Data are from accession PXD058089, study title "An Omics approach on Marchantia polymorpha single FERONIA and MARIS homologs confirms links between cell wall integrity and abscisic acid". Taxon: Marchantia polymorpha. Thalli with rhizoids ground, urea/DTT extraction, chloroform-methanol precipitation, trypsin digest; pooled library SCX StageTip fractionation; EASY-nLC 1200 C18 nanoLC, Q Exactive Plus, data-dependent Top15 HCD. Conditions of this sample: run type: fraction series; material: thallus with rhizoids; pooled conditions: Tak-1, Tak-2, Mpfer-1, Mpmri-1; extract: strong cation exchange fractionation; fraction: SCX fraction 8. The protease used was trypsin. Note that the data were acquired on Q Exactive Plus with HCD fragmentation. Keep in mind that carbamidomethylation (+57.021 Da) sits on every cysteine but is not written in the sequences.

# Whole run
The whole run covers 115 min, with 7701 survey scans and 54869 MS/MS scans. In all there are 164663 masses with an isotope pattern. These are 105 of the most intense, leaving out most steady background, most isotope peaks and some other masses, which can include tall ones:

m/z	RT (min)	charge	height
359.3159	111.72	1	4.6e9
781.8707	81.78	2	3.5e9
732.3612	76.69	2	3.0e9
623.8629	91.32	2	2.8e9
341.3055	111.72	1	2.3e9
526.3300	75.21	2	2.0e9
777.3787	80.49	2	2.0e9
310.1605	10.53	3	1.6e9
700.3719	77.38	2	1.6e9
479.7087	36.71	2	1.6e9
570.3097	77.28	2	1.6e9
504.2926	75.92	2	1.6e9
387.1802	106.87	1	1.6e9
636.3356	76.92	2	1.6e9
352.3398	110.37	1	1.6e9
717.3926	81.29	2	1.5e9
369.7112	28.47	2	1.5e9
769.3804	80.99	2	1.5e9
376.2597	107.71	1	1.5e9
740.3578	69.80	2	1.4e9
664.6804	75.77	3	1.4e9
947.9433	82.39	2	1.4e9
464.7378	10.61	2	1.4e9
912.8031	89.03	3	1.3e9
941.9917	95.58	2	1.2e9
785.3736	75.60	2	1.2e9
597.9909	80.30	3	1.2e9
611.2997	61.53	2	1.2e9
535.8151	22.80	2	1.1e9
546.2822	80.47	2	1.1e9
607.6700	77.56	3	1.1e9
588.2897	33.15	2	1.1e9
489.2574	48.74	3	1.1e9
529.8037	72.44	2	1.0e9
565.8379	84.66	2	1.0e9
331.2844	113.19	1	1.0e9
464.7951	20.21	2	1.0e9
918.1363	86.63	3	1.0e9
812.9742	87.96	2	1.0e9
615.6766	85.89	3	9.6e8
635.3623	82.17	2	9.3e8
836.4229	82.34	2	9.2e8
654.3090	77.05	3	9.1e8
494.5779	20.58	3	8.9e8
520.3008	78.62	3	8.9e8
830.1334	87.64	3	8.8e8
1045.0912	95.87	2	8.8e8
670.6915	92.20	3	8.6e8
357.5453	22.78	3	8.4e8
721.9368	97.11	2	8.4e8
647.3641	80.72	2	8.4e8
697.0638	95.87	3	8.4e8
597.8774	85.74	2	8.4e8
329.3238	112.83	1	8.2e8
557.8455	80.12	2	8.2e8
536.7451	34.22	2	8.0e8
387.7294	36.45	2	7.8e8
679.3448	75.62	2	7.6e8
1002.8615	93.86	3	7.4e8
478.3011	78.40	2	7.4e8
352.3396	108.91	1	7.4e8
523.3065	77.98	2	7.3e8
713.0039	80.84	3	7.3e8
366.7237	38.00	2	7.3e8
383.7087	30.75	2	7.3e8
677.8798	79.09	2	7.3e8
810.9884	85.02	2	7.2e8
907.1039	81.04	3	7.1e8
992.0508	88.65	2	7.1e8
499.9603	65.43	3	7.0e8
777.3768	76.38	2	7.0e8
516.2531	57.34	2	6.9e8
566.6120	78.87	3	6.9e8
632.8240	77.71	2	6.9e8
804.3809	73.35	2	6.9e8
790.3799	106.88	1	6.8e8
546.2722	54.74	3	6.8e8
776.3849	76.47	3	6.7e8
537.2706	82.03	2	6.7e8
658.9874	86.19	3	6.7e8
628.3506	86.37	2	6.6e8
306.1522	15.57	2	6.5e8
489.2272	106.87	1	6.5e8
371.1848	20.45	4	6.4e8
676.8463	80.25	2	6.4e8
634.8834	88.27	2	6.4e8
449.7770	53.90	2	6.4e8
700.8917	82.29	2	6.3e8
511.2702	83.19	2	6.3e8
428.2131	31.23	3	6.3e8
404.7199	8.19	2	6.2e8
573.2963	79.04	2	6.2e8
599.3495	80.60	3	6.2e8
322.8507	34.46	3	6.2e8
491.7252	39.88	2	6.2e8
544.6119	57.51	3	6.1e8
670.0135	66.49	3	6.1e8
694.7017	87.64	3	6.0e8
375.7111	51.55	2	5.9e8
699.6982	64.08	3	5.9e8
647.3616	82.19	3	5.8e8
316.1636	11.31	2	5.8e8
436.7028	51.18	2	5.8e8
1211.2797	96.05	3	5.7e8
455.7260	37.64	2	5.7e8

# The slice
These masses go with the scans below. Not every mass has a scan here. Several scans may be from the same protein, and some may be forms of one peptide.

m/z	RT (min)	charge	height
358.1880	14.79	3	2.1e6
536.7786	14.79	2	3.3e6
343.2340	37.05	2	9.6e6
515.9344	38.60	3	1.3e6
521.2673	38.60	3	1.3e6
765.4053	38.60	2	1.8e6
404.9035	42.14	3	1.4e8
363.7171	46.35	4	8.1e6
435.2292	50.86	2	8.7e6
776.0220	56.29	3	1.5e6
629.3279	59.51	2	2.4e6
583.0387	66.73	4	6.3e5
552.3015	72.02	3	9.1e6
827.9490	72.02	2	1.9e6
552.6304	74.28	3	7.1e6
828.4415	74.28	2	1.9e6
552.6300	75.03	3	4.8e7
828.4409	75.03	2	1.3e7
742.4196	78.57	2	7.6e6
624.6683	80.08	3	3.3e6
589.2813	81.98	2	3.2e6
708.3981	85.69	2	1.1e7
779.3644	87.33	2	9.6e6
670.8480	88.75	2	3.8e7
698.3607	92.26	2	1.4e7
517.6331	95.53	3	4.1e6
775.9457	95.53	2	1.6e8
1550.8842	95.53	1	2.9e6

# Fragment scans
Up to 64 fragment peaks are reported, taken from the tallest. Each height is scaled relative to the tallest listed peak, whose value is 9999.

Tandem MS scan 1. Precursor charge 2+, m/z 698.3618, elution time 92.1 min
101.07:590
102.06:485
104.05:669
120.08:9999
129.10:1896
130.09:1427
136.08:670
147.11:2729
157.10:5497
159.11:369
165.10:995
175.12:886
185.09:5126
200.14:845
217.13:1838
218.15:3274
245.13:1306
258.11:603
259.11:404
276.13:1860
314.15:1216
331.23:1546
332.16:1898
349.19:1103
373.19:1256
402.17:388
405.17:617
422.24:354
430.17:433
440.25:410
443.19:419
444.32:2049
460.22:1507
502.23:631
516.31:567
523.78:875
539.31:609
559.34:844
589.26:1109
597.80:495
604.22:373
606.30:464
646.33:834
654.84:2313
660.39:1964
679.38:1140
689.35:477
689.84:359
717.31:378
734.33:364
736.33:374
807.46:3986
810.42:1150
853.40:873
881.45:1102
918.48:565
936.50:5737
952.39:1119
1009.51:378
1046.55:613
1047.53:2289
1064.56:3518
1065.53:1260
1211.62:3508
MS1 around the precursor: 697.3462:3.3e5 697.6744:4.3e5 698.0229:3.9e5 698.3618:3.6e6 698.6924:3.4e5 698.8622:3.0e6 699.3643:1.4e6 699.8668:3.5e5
Assignments: [(147.11, "y1 +K"), (218.15, "y2 +A"), (331.23, "y3 +L"), (444.32, "y4 +L"), (559.34, "y5 +D"), (660.39, "y6 +T"), (807.46, "y7 +F"), (936.50, "y8 +E"), (1064.56, "y9 +Q"), (1211.62, "y10 +F"), (654.84, "y11 2+ +P"), (185.09, "b2 +SP"), (332.16, "b3 +F"), (460.22, "b4 +Q"), (589.26, "b5 +E"), (736.33, "b6 +F"), (952.39, "b8 +TD"), (129.10, "y1-H2O"), (130.09, "y1-NH3"), (200.14, "y2-H2O"), (1046.55, "y9-H2O"), (1047.53, "y9-NH3"), (523.78, "y9-H2O 2+"), (597.80, "y10-NH3 2+"), (646.33, "y11-NH3 2+"), (314.15, "b3-H2O"), (443.19, "b4-NH3"), (157.10, "a2"), (689.35, "parent-H2O 2+"), (689.84, "parent-NH3 2+"), (217.13, "internal PF-CO"), (245.13, "internal PF"), (258.11, "internal QE"), (276.13, "internal FQ"), (373.19, "internal PFQ"), (405.17, "internal FQE"), (502.23, "internal PFQE"), (101.07, "immonium Q"), (102.06, "immonium E"), (120.08, "immonium F")]
Top candidate: SPFQEFTDLLAK (very strong)
Source protein: Small ribosomal subunit protein uS5 (AXG93_1217s1100, A0A176VST8)

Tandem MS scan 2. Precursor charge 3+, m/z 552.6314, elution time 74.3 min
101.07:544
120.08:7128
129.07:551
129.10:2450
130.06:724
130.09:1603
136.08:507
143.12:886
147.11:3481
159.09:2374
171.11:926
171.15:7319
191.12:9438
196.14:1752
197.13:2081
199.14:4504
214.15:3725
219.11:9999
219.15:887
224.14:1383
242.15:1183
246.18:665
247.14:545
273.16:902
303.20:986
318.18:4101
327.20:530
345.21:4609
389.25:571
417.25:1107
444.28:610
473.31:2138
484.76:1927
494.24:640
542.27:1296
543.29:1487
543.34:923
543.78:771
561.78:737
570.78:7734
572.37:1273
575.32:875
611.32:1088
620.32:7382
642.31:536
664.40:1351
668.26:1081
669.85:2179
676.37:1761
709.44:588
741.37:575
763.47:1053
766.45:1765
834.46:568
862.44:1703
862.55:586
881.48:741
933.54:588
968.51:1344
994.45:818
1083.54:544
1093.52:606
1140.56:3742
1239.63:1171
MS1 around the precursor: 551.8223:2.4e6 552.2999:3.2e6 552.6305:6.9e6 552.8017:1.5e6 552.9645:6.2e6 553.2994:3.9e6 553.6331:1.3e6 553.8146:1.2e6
Assignments: [(147.11, "y1 +K"), (246.18, "y2 +V"), (303.20, "y3 +G"), (473.31, "y5 +GL"), (572.37, "y6 +V"), (709.44, "y7 +H"), (766.45, "y8 +G"), (881.48, "y9 +N[+0.9840]"), (968.51, "y10 +S"), (484.76, "y10 2+"), (1083.54, "y11 +D"), (542.27, "y11 2+"), (1140.56, "y12 +G"), (570.78, "y12 2+"), (1239.63, "y13 +V"), (620.32, "y13 2+"), (669.85, "y14 2+ +V"), (219.11, "b2 +AF"), (318.18, "b3 +V"), (417.25, "b4 +V"), (129.10, "y1-H2O"), (130.09, "y1-NH3"), (561.78, "y12-H2O 2+"), (611.32, "y13-H2O 2+"), (191.12, "a2"), (389.25, "a4"), (143.12, "internal GL-CO"), (171.11, "internal GL"), (171.15, "internal VV-CO"), (199.14, "internal VV"), (219.15, "internal FV-CO"), (247.14, "internal FV"), (327.20, "internal VGLG"), (120.08, "immonium F")]
Top candidate: AFVVVGDSN[+0.9840]GHVGLGVK (very strong)
Source protein: Small ribosomal subunit protein uS5 (AXG93_1217s1100, A0A176VST8)

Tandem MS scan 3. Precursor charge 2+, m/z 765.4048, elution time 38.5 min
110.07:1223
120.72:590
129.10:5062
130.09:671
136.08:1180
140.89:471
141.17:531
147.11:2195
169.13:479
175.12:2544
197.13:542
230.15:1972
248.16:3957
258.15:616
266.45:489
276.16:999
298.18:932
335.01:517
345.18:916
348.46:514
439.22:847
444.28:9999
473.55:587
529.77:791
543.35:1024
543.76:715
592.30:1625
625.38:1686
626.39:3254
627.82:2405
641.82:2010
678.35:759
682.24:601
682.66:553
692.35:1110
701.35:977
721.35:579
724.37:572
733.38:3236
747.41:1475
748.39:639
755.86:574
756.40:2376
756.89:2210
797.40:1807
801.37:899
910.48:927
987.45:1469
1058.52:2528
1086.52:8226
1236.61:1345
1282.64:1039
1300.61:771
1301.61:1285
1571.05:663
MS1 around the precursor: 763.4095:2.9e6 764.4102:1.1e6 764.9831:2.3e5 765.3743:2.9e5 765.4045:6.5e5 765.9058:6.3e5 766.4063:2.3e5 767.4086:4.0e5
Assignments: [(147.11, "y1 +K"), (248.16, "y2 +T"), (444.28, "y4 +PV"), (543.35, "y5 +V"), (801.37, "b6"), (987.45, "b7 +W"), (1086.52, "b8 +V"), (543.76, "b8 2+"), (1282.64, "b10 +PV"), (641.82, "b10 2+"), (692.35, "b11 2+ +T"), (129.10, "y1-H2O"), (130.09, "y1-NH3"), (230.15, "y2-H2O"), (678.35, "y11-H2O 2+"), (1058.52, "a8"), (756.40, "parent-H2O 2+"), (756.89, "parent-NH3 2+"), (169.13, "internal VP-CO"), (197.13, "internal VP"), (258.15, "internal EK"), (298.18, "internal PVT")]
Top candidate: REEEEKWVPVTK (very strong)
Source protein: Small ribosomal subunit protein uS5 (AXG93_1217s1100, A0A176VST8)
Another precursor seems to contribute: TKDQM[+15.9949]LGSTLYEK/2 at m/z 765.38, with y2 276.16, b3 345.18, y3 439.22, y7 797.40, y8 910.48, y11 1300.61

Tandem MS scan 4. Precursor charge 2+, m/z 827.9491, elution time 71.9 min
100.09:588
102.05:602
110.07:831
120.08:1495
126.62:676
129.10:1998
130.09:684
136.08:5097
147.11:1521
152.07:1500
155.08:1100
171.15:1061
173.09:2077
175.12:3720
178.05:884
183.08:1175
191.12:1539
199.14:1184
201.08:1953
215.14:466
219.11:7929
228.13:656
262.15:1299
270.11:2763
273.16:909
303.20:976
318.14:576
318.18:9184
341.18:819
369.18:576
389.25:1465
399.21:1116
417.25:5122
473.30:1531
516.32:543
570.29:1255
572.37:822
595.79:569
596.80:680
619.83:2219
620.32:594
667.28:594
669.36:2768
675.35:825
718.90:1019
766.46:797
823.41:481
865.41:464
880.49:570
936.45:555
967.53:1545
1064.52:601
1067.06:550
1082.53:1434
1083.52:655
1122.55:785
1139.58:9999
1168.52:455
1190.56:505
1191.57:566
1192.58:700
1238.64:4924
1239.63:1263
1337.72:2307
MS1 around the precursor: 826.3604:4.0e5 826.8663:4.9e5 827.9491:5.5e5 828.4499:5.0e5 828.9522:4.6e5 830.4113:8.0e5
Against scan 2, this peptide measures about 0.99 Da lighter. Recurring here: that scan's b2, b3, b4, y1, y3, y5, y6 and y8. Moved by the same mass, divided by the ion's charge: that scan's y9 to 880.49, y10 to 967.53, y12 to 1139.58, y12 2+ to 570.29, y13 to 1238.64.
Assignments: [(147.11, "y1 +K"), (303.20, "y3 +GV"), (473.30, "y5 +GL"), (572.37, "y6 +V"), (766.46, "y8 +GH"), (880.49, "y9 +N"), (967.53, "y10 +S"), (1139.58, "y12 +GD"), (570.29, "y12 2+"), (1238.64, "y13 +V"), (619.83, "y13 2+"), (1337.72, "y14 +V"), (669.36, "y14 2+"), (718.90, "y15 2+ +V"), (219.11, "b2 +AF"), (318.18, "b3 +V"), (417.25, "b4 +V"), (516.32, "b5 +V"), (1083.52, "b11"), (129.10, "y1-H2O"), (130.09, "y1-NH3"), (1122.55, "y12-NH3"), (191.12, "a2"), (389.25, "a4"), (171.15, "internal VV-CO"), (199.14, "internal VV"), (228.13, "internal GLG"), (110.07, "immonium H"), (120.08, "immonium F")]
Top candidate: AFVVVGDSNGHVGLGVK (very strong)
Source protein: Small ribosomal subunit protein uS5 (AXG93_1217s1100, A0A176VST8)

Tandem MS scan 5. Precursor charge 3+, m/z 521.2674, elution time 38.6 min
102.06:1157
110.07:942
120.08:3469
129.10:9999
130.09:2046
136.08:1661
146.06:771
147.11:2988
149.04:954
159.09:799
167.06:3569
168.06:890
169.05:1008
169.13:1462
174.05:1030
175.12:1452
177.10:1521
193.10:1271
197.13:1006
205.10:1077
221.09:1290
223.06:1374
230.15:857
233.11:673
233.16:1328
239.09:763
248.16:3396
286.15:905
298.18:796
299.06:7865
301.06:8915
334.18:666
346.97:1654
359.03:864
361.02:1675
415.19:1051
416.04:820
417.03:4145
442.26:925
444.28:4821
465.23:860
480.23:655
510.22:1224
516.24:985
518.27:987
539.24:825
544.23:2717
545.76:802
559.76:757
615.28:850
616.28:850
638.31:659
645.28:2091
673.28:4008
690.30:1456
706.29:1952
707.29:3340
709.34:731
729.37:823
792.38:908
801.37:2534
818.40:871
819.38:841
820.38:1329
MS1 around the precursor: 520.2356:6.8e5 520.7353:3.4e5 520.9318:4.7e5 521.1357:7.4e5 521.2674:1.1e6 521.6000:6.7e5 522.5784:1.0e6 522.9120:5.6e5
Compared with scan 3, this peptide measures about 31.99 Da heavier. The peaks in common include scan 3's b6, y1, y2 and y4. Moved by the same mass, divided by the ion's charge: scan 3's b8 2+ to 559.76.
Assignments: [(147.11, "y1 +K"), (248.16, "y2 +T"), (444.28, "y4 +PV"), (286.15, "b2 +RE"), (415.19, "b3 +E"), (544.23, "b4 +E"), (673.28, "b5 +E"), (801.37, "b6 +K"), (510.22, "b7 2+ +W[+31.9898]"), (559.76, "b8 2+ +V"), (129.10, "y1-H2O"), (130.09, "y1-NH3"), (230.15, "y2-H2O"), (516.24, "a4"), (645.28, "a5"), (298.18, "internal PVT"), (102.06, "immonium E"), (159.09, "immonium W")]
Top candidate: REEEEKW[+31.9898]VPVTK (strong)
Source protein: Small ribosomal subunit protein uS5 (AXG93_1217s1100, A0A176VST8)

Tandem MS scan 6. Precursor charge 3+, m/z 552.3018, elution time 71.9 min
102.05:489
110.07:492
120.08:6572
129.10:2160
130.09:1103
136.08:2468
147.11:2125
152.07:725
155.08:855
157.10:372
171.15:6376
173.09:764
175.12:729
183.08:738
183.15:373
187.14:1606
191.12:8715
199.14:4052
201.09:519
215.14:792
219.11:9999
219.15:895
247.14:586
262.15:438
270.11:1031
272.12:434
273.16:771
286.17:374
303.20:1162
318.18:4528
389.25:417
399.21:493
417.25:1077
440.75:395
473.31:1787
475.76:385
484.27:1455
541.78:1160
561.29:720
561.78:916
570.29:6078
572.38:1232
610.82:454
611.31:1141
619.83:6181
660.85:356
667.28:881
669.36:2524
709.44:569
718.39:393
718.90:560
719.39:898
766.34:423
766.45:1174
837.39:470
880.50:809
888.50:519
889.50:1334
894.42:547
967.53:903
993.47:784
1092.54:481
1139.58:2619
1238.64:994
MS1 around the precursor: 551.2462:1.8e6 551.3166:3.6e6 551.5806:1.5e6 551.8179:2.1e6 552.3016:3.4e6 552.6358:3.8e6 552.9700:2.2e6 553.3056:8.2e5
The same neutral mass as scan 4, in a different charge state and at about the same time. The peaks in common include scan 4's y9, y10, y12, y12 2+, y13, y13 2+, y14 2+ and y15 2+.
Assignments: [(147.11, "y1 +K"), (303.20, "y3 +GV"), (473.31, "y5 +GL"), (572.38, "y6 +V"), (709.44, "y7 +H"), (766.45, "y8 +G"), (880.50, "y9 +N"), (440.75, "y9 2+"), (967.53, "y10 +S"), (484.27, "y10 2+"), (541.78, "y11 2+ +D"), (1139.58, "y12 +G"), (570.29, "y12 2+"), (1238.64, "y13 +V"), (619.83, "y13 2+"), (669.36, "y14 2+ +V"), (718.90, "y15 2+ +V"), (219.11, "b2 +AF"), (318.18, "b3 +V"), (417.25, "b4 +V"), (129.10, "y1-H2O"), (130.09, "y1-NH3"), (286.17, "y3-NH3"), (475.76, "y10-NH3 2+"), (561.29, "y12-H2O 2+"), (561.78, "y12-NH3 2+"), (610.82, "y13-H2O 2+"), (660.85, "y14-NH3 2+"), (191.12, "a2"), (389.25, "a4"), (157.10, "internal VG"), (171.15, "internal VV-CO"), (199.14, "internal VV"), (219.15, "internal FV-CO"), (247.14, "internal FV"), (272.12, "internal VGD"), (110.07, "immonium H"), (120.08, "immonium F")]
Top candidate: AFVVVGDSNGHVGLGVK (very strong)
Source protein: Small ribosomal subunit protein uS5 (AXG93_1217s1100, A0A176VST8)

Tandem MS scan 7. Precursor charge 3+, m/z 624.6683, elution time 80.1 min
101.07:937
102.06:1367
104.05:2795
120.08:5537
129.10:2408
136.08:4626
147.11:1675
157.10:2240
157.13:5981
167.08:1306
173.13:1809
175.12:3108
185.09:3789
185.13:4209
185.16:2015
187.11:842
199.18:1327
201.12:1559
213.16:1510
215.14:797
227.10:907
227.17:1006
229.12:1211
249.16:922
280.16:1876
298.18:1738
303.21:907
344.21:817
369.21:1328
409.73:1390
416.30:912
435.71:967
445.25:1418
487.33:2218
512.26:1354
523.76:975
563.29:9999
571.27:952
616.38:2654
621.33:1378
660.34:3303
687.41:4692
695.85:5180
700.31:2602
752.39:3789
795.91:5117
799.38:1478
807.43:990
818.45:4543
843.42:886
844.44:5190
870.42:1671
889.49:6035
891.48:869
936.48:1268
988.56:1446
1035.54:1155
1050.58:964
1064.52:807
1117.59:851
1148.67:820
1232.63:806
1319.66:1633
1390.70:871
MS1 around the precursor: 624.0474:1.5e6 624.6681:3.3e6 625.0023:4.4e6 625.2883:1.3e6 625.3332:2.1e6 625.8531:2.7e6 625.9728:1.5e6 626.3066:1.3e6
Assignments: [(175.12, "y1 +R"), (303.21, "y2 +K"), (416.30, "y3 +I"), (487.33, "y4 +A"), (616.38, "y5 +E"), (687.41, "y6 +A"), (344.21, "y6 2+"), (818.45, "y7 +M"), (409.73, "y7 2+"), (889.49, "y8 +A"), (445.25, "y8 2+"), (988.56, "y9 +V"), (1117.59, "y10 +E"), (1232.63, "y11 +D"), (1319.66, "y12 +S"), (660.34, "y12 2+"), (1390.70, "y13 +A"), (695.85, "y13 2+"), (752.39, "y14 2+ +L"), (795.91, "y15 2+ +S"), (844.44, "y16 2+ +P"), (563.29, "y16 3+"), (185.13, "b2 +IA"), (369.21, "b4 +PS"), (157.13, "a2"), (157.10, "internal PS-CO"), (167.08, "internal PS-H2O"), (173.13, "internal SL-CO"), (185.09, "internal PS"), (201.12, "internal SL"), (229.12, "internal EV"), (280.16, "internal PSL-H2O"), (298.18, "internal PSL"), (571.27, "internal PSLASD"), (102.06, "immonium E"), (104.05, "immonium M")]
Top candidate: IAPSLASDEVAMAEAIKR (very strong)
Source protein: Uncharacterized protein (AXG93_3818s1140, A0A176VK20)

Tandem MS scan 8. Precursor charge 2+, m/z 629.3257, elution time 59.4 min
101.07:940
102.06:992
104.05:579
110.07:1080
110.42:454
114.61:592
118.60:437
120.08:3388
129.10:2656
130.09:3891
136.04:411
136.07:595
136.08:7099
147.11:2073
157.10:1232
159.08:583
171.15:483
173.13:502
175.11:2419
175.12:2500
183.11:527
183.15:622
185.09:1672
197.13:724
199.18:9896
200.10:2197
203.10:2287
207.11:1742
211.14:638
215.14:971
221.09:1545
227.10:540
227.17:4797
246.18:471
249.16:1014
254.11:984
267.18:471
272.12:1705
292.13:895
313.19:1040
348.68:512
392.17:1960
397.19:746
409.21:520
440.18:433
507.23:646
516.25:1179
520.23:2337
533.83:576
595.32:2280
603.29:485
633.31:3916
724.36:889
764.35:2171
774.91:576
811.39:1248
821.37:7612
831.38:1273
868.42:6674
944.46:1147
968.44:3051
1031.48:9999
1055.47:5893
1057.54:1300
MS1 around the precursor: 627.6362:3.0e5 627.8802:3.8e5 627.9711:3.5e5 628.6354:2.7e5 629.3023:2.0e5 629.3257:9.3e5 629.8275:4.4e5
Assignments: [(175.12, "y1 +R"), (409.21, "y3 +YA"), (595.32, "y5 +SV"), (724.36, "y6 +E"), (811.39, "y7 +S"), (868.42, "y8 +G"), (1031.48, "y9 +Y"), (516.25, "y9 2+"), (227.17, "b2 +LL"), (397.19, "y7-H2O 2+"), (507.23, "y9-H2O 2+"), (199.18, "a2"), (102.06, "immonium E"), (136.08, "immonium Y")]
Top candidate: LLYGSESVYAR (very strong)
Source protein: Peptidase M16 C-terminal domain-containing protein (Mp_7g09700, A0AAF6BXV2)
Another precursor seems to contribute: TTSFGMLQGCR/2 at m/z 629.29, with b2 203.10, y3 392.17, y4 520.23, y5 633.31, y6 764.35, y7 821.37, y8 968.44, y9 1055.47

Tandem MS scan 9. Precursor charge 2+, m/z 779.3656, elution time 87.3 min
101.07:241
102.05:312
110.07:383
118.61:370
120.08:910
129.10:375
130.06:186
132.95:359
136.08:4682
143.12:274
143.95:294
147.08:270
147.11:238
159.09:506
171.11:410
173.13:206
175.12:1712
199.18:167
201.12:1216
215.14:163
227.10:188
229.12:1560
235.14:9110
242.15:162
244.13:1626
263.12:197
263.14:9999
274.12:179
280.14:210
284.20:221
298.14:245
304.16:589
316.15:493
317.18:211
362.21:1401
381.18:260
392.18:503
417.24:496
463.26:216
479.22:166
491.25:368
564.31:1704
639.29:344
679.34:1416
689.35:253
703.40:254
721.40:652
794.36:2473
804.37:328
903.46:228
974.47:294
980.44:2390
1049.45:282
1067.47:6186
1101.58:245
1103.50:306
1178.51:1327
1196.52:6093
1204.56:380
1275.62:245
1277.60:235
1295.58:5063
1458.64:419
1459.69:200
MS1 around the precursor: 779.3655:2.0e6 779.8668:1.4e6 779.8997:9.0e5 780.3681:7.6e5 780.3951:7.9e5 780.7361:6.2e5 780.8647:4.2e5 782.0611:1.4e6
Assignments: [(175.12, "y1 +R"), (304.16, "y2 +E"), (417.24, "y3 +L"), (564.31, "y4 +F"), (679.34, "y5 +D"), (794.36, "y6 +D"), (980.44, "y7 +W"), (1067.47, "y8 +S"), (1196.52, "y9 +E"), (1295.58, "y10 +V"), (1458.64, "y11 +Y"), (263.14, "b2 +VY"), (362.21, "b3 +V"), (491.25, "b4 +E"), (1178.51, "y9-H2O"), (639.29, "y10-H2O 2+"), (235.14, "a2"), (201.12, "internal VE-CO"), (229.12, "internal VE"), (274.12, "internal SW"), (298.14, "internal VES-H2O"), (316.15, "internal VES"), (392.18, "internal YVE"), (102.05, "immonium E"), (120.08, "immonium F"), (136.08, "immonium Y"), (159.09, "immonium W")]
Top candidate: VYVESWDDFLER (very strong)
Source protein: Signal recognition particle 9 kDa protein (MARPO_0042s0050, A0A2R6X1M6)
Another precursor seems to contribute: VALATEAVDGFYFR/2 at m/z 779.90, with b2 171.11, b3 284.20, y6 804.37, y8 974.47, y10 1204.56

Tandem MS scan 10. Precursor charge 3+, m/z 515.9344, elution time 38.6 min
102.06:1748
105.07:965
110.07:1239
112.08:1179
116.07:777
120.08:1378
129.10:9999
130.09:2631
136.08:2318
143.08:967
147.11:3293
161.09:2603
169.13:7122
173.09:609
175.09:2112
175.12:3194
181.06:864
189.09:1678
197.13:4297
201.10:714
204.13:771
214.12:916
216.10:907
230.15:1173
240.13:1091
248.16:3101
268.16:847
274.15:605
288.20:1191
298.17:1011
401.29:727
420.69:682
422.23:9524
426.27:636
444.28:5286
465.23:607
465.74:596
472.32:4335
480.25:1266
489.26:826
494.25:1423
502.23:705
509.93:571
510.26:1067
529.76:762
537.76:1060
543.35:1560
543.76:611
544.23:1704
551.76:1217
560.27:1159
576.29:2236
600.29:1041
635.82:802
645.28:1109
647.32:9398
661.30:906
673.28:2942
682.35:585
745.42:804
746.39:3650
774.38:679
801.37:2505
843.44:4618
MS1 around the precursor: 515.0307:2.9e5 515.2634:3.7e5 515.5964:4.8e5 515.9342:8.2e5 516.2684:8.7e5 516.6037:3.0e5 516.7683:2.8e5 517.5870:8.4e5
Compared with scan 3, the neutral mass is about 15.99 Da heavier. Recurring here: that scan's b6, y1, y2, y4 and y5. Moved by the same mass, divided by the ion's charge: scan 3's b8 2+ to 551.76.
Assignments: [(147.11, "y1 +K"), (248.16, "y2 +T"), (444.28, "y4 +PV"), (543.35, "y5 +V"), (745.42, "y6 +W[+15.9949]"), (544.23, "b4"), (673.28, "b5 +E"), (801.37, "b6 +K"), (502.23, "b7 2+ +W[+15.9949]"), (551.76, "b8 2+ +V"), (600.29, "b9 2+ +P"), (129.10, "y1-H2O"), (130.09, "y1-NH3"), (230.15, "y2-H2O"), (116.07, "y2-NH3 2+"), (426.27, "y4-H2O"), (645.28, "a5"), (509.93, "parent-H2O 3+"), (510.26, "parent-NH3 3+"), (298.17, "internal PVT"), (102.06, "immonium E")]
Top candidate: REEEEKW[+15.9949]VPVTK (strong)
Source protein: Small ribosomal subunit protein uS5 (AXG93_1217s1100, A0A176VST8)

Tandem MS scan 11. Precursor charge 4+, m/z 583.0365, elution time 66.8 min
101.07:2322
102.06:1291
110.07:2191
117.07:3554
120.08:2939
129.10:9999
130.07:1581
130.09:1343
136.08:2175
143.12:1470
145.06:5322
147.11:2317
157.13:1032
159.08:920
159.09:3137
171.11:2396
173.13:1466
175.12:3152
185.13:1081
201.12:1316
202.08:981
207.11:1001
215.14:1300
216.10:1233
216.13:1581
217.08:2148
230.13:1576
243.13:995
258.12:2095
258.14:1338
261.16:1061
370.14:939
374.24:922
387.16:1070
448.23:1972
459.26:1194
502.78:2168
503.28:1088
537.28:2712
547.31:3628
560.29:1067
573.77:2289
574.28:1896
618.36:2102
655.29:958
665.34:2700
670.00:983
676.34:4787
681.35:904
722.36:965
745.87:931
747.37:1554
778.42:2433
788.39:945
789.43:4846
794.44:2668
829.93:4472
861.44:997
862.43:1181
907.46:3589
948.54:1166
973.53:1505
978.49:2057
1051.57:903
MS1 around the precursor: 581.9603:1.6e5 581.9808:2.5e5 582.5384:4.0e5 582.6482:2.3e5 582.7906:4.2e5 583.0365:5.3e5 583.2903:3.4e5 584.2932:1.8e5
Assignments: [(175.12, "y1 +R"), (448.23, "y4 +MAA"), (547.31, "y5 +V"), (676.34, "y6 +E"), (789.43, "y7 +L"), (459.26, "y8 2+ +K"), (502.78, "y9 2+ +S"), (560.29, "y10 2+ +D"), (681.35, "y12 2+ +EL"), (745.87, "y13 2+ +E"), (829.93, "y15 2+ +PA"), (747.37, "y21 3+"), (145.06, "b2 +SG"), (202.08, "b3 +G"), (117.07, "a2"), (216.10, "internal GGT"), (655.29, "internal PAEELD"), (101.07, "immonium Q"), (102.06, "immonium E"), (110.07, "immonium H")]
Top candidate: SGGTQTHPAEELDSKLEVMAAR with an M+2 precursor (weak); else SGGTQ[+0.9840]THPAEELDSKLEVMAAR with an M+1 precursor (very weak)
A deamidated peptide is hard to tell from a heavier isotope of the unmodified one.
Source protein: Peptidase M16 C-terminal domain-containing protein (Mp_7g09700, A0AAF6BXV2)

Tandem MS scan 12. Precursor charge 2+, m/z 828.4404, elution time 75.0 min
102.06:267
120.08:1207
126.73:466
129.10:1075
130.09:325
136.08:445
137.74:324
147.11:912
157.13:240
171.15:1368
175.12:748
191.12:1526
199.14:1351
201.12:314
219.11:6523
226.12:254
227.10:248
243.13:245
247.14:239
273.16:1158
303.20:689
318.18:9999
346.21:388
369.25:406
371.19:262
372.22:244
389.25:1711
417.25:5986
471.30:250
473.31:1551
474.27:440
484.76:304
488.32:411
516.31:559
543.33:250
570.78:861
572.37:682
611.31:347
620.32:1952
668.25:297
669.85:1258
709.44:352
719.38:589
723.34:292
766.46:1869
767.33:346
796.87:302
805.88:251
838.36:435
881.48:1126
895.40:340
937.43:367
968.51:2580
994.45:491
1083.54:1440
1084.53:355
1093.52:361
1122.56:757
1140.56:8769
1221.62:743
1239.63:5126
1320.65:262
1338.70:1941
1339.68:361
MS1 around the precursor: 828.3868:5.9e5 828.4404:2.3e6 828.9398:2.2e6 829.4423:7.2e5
The same neutral mass as scan 2, in a different charge state. Recurring here: scan 2's y10, y10 2+, y11, y12, y12 2+, y13, y13 2+ and y14 2+.
Assignments: [(147.11, "y1 +K"), (303.20, "y3 +GV"), (473.31, "y5 +GL"), (572.37, "y6 +V"), (709.44, "y7 +H"), (766.46, "y8 +G"), (881.48, "y9 +N[+0.9840]"), (968.51, "y10 +S"), (484.76, "y10 2+"), (1083.54, "y11 +D"), (1140.56, "y12 +G"), (570.78, "y12 2+"), (1239.63, "y13 +V"), (620.32, "y13 2+"), (1338.70, "y14 +V"), (669.85, "y14 2+"), (719.38, "y15 2+ +V"), (219.11, "b2 +AF"), (318.18, "b3 +V"), (417.25, "b4 +V"), (516.31, "b5 +V"), (129.10, "y1-H2O"), (130.09, "y1-NH3"), (1122.56, "y12-H2O"), (1221.62, "y13-H2O"), (611.31, "y13-H2O 2+"), (191.12, "a2"), (389.25, "a4"), (488.32, "a5"), (171.15, "internal VV-CO"), (199.14, "internal VV"), (247.14, "internal FV"), (346.21, "internal FVV"), (371.19, "internal VVGD"), (120.08, "immonium F")]
Top candidate: AFVVVGDSN[+0.9840]GHVGLGVK (very strong)
Source protein: Small ribosomal subunit protein uS5 (AXG93_1217s1100, A0A176VST8)

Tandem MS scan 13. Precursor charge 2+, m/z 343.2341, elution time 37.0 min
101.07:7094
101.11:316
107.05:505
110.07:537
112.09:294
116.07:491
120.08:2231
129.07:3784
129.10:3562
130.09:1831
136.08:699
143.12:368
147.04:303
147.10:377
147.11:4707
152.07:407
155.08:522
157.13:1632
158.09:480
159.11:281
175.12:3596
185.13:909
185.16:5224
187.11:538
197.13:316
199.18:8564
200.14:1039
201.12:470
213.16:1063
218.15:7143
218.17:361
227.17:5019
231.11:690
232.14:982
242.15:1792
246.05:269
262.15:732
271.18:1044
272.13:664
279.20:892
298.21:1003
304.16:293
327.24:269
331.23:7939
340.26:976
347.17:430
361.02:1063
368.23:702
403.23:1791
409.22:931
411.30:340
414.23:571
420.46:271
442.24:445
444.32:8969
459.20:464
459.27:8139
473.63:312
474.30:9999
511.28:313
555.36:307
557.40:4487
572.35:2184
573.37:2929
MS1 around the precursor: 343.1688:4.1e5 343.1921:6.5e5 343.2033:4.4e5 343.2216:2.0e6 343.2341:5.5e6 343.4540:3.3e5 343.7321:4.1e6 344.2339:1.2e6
Assignments: [(147.11, "y1 +K"), (218.15, "y2 +A"), (331.23, "y3 +L"), (444.32, "y4 +I"), (557.40, "y5 +I"), (279.20, "y5 2+"), (129.07, "b2 +GA"), (242.15, "b3 +I"), (129.10, "y1-H2O"), (130.09, "y1-NH3"), (200.14, "y2-H2O"), (201.12, "y2-NH3"), (101.07, "a2"), (298.21, "internal AII"), (340.26, "internal IIL"), (411.30, "internal AIIL"), (101.11, "immonium K")]
Top candidate: GAIILAK (weak); else GALIIAK (very weak); else GALILAK (very weak)
Mass alone cannot separate the I and L versions.
Source protein: Small ribosomal subunit protein uS5 (AXG93_1217s1100, A0A176VST8)

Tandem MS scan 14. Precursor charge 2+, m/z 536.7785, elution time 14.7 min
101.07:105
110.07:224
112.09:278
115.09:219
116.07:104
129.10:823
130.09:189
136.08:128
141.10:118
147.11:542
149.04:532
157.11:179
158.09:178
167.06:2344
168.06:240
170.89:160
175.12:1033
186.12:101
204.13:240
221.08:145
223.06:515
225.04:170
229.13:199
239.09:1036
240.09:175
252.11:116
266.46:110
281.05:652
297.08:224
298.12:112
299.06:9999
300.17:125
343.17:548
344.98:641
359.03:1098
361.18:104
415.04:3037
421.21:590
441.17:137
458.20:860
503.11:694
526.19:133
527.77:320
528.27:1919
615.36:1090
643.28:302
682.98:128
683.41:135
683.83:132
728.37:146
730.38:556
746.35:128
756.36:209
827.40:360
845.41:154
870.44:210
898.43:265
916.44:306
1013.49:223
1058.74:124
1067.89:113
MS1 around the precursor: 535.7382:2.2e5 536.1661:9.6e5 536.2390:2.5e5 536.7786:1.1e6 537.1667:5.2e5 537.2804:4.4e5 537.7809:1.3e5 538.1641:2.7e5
Assignments: [(175.12, "y1 +R"), (615.36, "y7"), (730.38, "y8 +D"), (845.41, "y9 +D"), (916.44, "y10 +A"), (343.17, "b3 +RAD"), (458.20, "b4 +D"), (643.28, "b7 +AGG"), (756.36, "b8 +I"), (827.40, "b9 +A"), (898.43, "b10 +A"), (157.11, "y1-H2O"), (158.09, "y1-NH3"), (229.13, "y2-NH3"), (300.17, "y3-NH3"), (441.17, "b4-NH3"), (870.44, "a10"), (527.77, "parent-H2O 2+"), (528.27, "parent-NH3 2+"), (112.09, "immonium R-NH3")]
Top candidate: RADDAGGIAAR (very strong)
Source protein: Peptidase M16 C-terminal domain-containing protein (Mp_7g09700, A0AAF6BXV2)

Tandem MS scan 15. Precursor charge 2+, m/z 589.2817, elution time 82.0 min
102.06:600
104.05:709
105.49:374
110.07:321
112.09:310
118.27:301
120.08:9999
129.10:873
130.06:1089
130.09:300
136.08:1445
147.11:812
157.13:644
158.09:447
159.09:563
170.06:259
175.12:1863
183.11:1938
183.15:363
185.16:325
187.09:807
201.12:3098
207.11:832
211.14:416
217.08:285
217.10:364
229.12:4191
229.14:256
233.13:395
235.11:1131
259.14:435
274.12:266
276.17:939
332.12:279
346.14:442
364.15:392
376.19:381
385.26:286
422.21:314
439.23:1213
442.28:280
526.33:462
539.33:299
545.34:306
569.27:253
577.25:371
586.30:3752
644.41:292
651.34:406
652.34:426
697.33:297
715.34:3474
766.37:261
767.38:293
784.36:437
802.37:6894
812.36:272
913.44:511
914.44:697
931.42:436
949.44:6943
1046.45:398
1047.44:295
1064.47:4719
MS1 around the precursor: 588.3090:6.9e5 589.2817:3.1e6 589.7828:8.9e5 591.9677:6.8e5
Assignments: [(175.12, "y1 +R"), (276.17, "y2 +T"), (439.23, "y3 +Y"), (586.30, "y4 +F"), (715.34, "y5 +E"), (802.37, "y6 +S"), (949.44, "y7 +F"), (1064.47, "y8 +D"), (229.12, "b2 +LD"), (376.19, "b3 +F"), (158.09, "y1-NH3"), (259.14, "y2-NH3"), (422.21, "y3-NH3"), (569.27, "y4-NH3"), (697.33, "y5-H2O"), (784.36, "y6-H2O"), (931.42, "y7-H2O"), (1046.45, "y8-H2O"), (1047.44, "y8-NH3"), (201.12, "a2"), (346.14, "internal FSE-H2O"), (364.15, "internal FSE"), (102.06, "immonium E"), (112.09, "immonium R-NH3"), (120.08, "immonium F"), (136.08, "immonium Y")]
Top candidate: LDFSEFYTR (very strong)
Source protein: Uncharacterized protein (AXG93_3818s1140, A0A176VK20)

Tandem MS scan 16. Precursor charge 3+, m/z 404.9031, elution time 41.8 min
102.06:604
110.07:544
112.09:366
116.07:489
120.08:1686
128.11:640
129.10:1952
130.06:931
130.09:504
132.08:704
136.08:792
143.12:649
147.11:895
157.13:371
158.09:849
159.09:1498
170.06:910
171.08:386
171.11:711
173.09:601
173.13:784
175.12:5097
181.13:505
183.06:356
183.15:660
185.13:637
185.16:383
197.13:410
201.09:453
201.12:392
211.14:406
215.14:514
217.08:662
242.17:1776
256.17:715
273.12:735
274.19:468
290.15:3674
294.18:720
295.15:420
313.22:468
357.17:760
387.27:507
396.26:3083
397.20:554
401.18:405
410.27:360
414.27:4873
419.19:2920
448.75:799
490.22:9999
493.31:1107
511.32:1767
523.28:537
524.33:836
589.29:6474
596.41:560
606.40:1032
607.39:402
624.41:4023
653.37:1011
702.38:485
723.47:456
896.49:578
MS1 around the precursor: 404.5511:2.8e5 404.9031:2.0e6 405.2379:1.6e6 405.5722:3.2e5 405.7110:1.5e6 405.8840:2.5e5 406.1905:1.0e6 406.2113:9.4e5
Assignments: nothing assigned
Top candidate: no confident match

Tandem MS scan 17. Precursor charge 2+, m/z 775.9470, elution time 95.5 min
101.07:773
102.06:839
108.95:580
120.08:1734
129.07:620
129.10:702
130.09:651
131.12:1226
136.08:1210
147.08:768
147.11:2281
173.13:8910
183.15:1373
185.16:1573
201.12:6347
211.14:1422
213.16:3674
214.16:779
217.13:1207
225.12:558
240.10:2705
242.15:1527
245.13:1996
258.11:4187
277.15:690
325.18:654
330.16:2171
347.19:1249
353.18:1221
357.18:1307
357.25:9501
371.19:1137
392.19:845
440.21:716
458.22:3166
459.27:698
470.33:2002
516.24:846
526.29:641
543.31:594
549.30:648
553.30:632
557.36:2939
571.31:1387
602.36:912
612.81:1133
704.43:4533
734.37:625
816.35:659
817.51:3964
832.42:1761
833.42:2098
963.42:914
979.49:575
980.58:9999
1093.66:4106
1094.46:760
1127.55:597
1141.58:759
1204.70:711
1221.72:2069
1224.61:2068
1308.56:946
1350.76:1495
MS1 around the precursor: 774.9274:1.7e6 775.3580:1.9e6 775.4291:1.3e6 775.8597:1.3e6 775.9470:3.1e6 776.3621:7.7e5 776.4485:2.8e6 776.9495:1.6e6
Assignments: [(147.11, "y1 +K"), (357.25, "y3 +PI"), (470.33, "y4 +L"), (557.36, "y5 +S"), (704.43, "y6 +F"), (817.51, "y7 +L"), (980.58, "y8 +Y"), (1093.66, "y9 +I"), (1221.72, "y10 +Q"), (1350.76, "y11 +E"), (201.12, "b2 +SL"), (330.16, "b3 +E"), (458.22, "b4 +Q"), (571.31, "b5 +I"), (734.37, "b6 +Y"), (129.10, "y1-H2O"), (130.09, "y1-NH3"), (1204.70, "y10-NH3"), (602.36, "y10-H2O 2+"), (440.21, "b4-H2O"), (553.30, "b5-H2O"), (173.13, "a2"), (543.31, "a5"), (183.15, "internal LP-CO"), (211.14, "internal LP"), (240.10, "internal EQ-H2O"), (242.15, "internal QI"), (258.11, "internal EQ"), (277.15, "internal IY"), (353.18, "internal LEQ-H2O"), (371.19, "internal LEQ"), (101.07, "immonium Q"), (102.06, "immonium E"), (120.08, "immonium F"), (136.08, "immonium Y")]
Top candidate: SLEQIYLFSLPIK (very strong)
Source protein: Small ribosomal subunit protein uS5 (AXG93_1217s1100, A0A176VST8)

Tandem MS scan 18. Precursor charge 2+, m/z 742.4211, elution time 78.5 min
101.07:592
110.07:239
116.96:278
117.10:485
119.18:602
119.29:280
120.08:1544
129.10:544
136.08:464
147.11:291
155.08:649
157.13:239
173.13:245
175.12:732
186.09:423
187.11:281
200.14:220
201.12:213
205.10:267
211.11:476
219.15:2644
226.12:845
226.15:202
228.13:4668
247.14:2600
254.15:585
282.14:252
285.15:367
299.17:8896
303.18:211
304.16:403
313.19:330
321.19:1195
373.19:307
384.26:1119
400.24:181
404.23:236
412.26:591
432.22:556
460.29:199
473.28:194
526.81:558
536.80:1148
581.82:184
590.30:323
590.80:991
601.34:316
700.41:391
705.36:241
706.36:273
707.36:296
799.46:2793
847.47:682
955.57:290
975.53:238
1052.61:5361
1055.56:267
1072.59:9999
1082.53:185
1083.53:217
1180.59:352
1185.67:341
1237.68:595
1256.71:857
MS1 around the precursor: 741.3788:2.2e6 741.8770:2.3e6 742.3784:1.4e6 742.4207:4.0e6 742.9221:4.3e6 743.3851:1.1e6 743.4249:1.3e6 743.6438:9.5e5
Assignments: [(175.12, "y1 +R"), (303.18, "y2 +Q"), (473.28, "y4 +AV"), (601.34, "y5 +Q"), (700.41, "y6 +V"), (847.47, "y7 +F"), (975.53, "y8 +Q"), (1072.59, "y9 +P"), (536.80, "y9 2+"), (1185.67, "y10 +I"), (1256.71, "y11 +A"), (228.13, "b2 +VQ"), (299.17, "b3 +A"), (412.26, "b4 +I"), (1055.56, "y9-NH3"), (211.11, "b2-NH3"), (282.14, "b3-NH3"), (200.14, "a2"), (384.26, "a4"), (219.15, "internal FV-CO"), (226.12, "internal PQ"), (247.14, "internal FV"), (313.19, "internal QAI"), (373.19, "internal PQF"), (101.07, "immonium Q"), (120.08, "immonium F")]
Top candidate: VQAIPQFVQAVQR (very strong)
Source protein: Peptidase M16 C-terminal domain-containing protein (Mp_7g09700, A0AAF6BXV2)

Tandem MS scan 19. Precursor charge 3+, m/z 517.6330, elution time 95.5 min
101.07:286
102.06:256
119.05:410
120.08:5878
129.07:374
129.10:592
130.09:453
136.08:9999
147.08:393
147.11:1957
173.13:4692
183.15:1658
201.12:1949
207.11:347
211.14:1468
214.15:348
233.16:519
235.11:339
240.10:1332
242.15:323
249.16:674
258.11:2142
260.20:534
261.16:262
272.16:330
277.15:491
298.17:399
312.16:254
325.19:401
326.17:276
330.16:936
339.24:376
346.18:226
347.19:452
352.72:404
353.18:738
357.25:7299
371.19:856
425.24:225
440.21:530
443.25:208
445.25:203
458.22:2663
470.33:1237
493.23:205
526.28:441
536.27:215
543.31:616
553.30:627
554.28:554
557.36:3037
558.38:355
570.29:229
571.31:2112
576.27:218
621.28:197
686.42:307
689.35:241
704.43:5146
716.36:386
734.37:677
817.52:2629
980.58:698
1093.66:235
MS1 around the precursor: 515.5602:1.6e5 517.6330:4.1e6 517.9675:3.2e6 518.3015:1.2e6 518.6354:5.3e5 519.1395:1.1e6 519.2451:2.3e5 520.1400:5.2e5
The same neutral mass as scan 17, at another charge and at about the same time. Shared peaks include that scan's y1, y3, y4, y5, y6, y7, y8 and y9.
Assignments: [(147.11, "y1 +K"), (260.20, "y2 +I"), (357.25, "y3 +P"), (470.33, "y4 +L"), (557.36, "y5 +S"), (704.43, "y6 +F"), (352.72, "y6 2+"), (817.52, "y7 +L"), (980.58, "y8 +Y"), (1093.66, "y9 +I"), (201.12, "b2 +SL"), (330.16, "b3 +E"), (458.22, "b4 +Q"), (571.31, "b5 +I"), (734.37, "b6 +Y"), (129.10, "y1-H2O"), (130.09, "y1-NH3"), (339.24, "y3-H2O"), (686.42, "y6-H2O"), (312.16, "b3-H2O"), (440.21, "b4-H2O"), (553.30, "b5-H2O"), (554.28, "b5-NH3"), (716.36, "b6-H2O"), (173.13, "a2"), (543.31, "a5"), (183.15, "internal LP-CO"), (207.11, "internal FS-CO"), (211.14, "internal LP"), (214.15, "internal QI-CO"), (233.16, "internal LF-CO"), (235.11, "internal FS"), (240.10, "internal EQ-H2O"), (242.15, "internal QI"), (249.16, "internal IY-CO"), (258.11, "internal EQ"), (261.16, "internal LF"), (277.15, "internal IY"), (298.17, "internal SLP"), (353.18, "internal LEQ-H2O"), (371.19, "internal LEQ"), (445.25, "internal FSLP"), (101.07, "immonium Q"), (102.06, "immonium E"), (120.08, "immonium F"), (136.08, "immonium Y")]
Top candidate: SLEQIYLFSLPIK (very strong)
Source protein: Small ribosomal subunit protein uS5 (AXG93_1217s1100, A0A176VST8)

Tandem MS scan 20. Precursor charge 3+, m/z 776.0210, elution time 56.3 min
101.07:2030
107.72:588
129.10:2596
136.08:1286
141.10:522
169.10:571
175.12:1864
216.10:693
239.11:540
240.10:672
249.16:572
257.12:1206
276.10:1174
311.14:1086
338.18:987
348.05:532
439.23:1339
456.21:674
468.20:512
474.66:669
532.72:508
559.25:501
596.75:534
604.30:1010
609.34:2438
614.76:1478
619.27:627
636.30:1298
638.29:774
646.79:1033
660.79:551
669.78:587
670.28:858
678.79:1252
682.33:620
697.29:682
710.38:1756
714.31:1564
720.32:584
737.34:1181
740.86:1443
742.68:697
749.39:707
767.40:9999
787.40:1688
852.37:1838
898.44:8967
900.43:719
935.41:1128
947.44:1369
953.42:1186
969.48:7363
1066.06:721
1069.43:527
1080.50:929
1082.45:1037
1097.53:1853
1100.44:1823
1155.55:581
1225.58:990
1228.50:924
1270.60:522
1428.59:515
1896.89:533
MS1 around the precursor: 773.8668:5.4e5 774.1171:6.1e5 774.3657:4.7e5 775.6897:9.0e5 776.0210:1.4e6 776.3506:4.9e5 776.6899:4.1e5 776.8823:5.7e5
Assignments: nothing assigned
Top candidate: no peptide assigned

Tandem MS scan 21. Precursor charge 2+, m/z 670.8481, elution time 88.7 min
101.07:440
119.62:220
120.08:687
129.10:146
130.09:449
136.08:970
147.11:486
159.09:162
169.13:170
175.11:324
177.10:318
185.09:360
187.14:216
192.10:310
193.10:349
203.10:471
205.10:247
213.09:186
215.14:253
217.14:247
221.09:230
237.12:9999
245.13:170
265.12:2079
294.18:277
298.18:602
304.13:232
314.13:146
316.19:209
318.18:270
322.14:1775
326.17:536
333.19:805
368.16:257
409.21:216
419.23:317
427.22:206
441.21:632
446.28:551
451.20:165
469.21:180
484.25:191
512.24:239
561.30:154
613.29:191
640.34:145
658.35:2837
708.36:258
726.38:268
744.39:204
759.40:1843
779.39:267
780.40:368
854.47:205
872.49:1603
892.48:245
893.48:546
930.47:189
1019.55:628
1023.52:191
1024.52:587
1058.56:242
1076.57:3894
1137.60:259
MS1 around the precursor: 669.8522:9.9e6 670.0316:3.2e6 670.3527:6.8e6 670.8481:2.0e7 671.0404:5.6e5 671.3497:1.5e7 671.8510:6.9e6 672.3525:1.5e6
Assignments: [(147.11, "y1 +K"), (333.19, "y2 +W"), (446.28, "y3 +L"), (561.30, "y4 +D"), (658.35, "y5 +P"), (759.40, "y6 +T"), (872.49, "y7 +L"), (1019.55, "y8 +F"), (1076.57, "y9 +G"), (265.12, "b2 +TY"), (322.14, "b3 +G"), (469.21, "b4 +F"), (780.40, "b7 +LTP"), (129.10, "y1-H2O"), (130.09, "y1-NH3"), (640.34, "y5-H2O"), (854.47, "y7-H2O"), (1058.56, "y9-H2O"), (304.13, "b3-H2O"), (451.20, "b4-H2O"), (237.12, "a2"), (441.21, "a4"), (177.10, "internal GF-CO"), (185.09, "internal PD-CO"), (187.14, "internal LT-CO"), (193.10, "internal YG-CO"), (205.10, "internal GF"), (213.09, "internal PD"), (215.14, "internal LT"), (221.09, "internal YG"), (314.13, "internal TPD"), (318.18, "internal GFL"), (326.17, "internal PDL"), (368.16, "internal YGF"), (419.23, "internal GFLT"), (427.22, "internal LTPD"), (120.08, "immonium F"), (136.08, "immonium Y"), (159.09, "immonium W")]
Top candidate: TYGFLTPDLWK (very strong)
Source protein: Small ribosomal subunit protein uS5 (AXG93_1217s1100, A0A176VST8)

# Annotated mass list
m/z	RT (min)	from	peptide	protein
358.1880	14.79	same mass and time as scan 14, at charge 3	RADDAGGIAAR	Peptidase M16 C-terminal domain-containing protein (A0AAF6BXV2)
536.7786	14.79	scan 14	RADDAGGIAAR	Peptidase M16 C-terminal domain-containing protein (A0AAF6BXV2)
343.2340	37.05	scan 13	GAIILAK (I or L uncertain)	Small ribosomal subunit protein uS5 (A0A176VST8)
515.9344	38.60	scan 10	REEEEKW[+15.9949]VPVTK	Small ribosomal subunit protein uS5 (A0A176VST8)
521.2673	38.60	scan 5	REEEEKW[+31.9898]VPVTK	Small ribosomal subunit protein uS5 (A0A176VST8)
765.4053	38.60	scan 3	REEEEKWVPVTK	Small ribosomal subunit protein uS5 (A0A176VST8)
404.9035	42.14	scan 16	unknown	-
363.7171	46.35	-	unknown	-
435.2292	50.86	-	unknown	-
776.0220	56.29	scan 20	unknown	-
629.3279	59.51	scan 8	LLYGSESVYAR	Peptidase M16 C-terminal domain-containing protein (A0AAF6BXV2)
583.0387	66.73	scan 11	SGGTQTHPAEELDSKLEVMAAR with an M+2 precursor (uncertain)	Peptidase M16 C-terminal domain-containing protein (A0AAF6BXV2)
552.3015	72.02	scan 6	AFVVVGDSNGHVGLGVK	Small ribosomal subunit protein uS5 (A0A176VST8)
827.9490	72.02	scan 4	AFVVVGDSNGHVGLGVK	Small ribosomal subunit protein uS5 (A0A176VST8)
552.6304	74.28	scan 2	AFVVVGDSN[+0.9840]GHVGLGVK	Small ribosomal subunit protein uS5 (A0A176VST8)
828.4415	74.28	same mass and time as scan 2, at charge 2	AFVVVGDSN[+0.9840]GHVGLGVK	Small ribosomal subunit protein uS5 (A0A176VST8)
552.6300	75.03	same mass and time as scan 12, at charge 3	AFVVVGDSN[+0.9840]GHVGLGVK	Small ribosomal subunit protein uS5 (A0A176VST8)
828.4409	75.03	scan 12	AFVVVGDSN[+0.9840]GHVGLGVK	Small ribosomal subunit protein uS5 (A0A176VST8)
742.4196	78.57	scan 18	VQAIPQFVQAVQR	Peptidase M16 C-terminal domain-containing protein (A0AAF6BXV2)
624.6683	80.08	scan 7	IAPSLASDEVAMAEAIKR	Uncharacterized protein (A0A176VK20)
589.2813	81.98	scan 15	LDFSEFYTR	Uncharacterized protein (A0A176VK20)
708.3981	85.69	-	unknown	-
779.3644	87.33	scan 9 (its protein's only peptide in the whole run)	VYVESWDDFLER	Signal recognition particle 9 kDa protein (A0A2R6X1M6) (rests on one peptide)
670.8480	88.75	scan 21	TYGFLTPDLWK	Small ribosomal subunit protein uS5 (A0A176VST8)
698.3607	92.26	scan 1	SPFQEFTDLLAK	Small ribosomal subunit protein uS5 (A0A176VST8)
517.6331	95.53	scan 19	SLEQIYLFSLPIK	Small ribosomal subunit protein uS5 (A0A176VST8)
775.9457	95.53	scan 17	SLEQIYLFSLPIK	Small ribosomal subunit protein uS5 (A0A176VST8)
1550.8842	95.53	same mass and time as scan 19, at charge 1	SLEQIYLFSLPIK	Small ribosomal subunit protein uS5 (A0A176VST8)

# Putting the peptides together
- Scans 1, 2, 3, 4, 5, 6, 10, 12, 13, 17, 19 and 21: 6 peptides of Small ribosomal subunit protein uS5 (AXG93_1217s1100, A0A176VST8). These scans cover residues 43-54, 66-78, 115-131, 142-148, 236-246 and 253-264 of its 280 residues.
- Scans 7 and 15: 2 peptides of Uncharacterized protein (AXG93_3818s1140, A0A176VK20). These scans cover residues 54-71 and 870-878 of its 897 residues.
- Scans 8, 11, 14 and 18: 4 peptides of Peptidase M16 C-terminal domain-containing protein (Mp_7g09700, A0AAF6BXV2). These scans cover residues 321-342, 398-408, 413-423 and 584-596 of its 715 residues.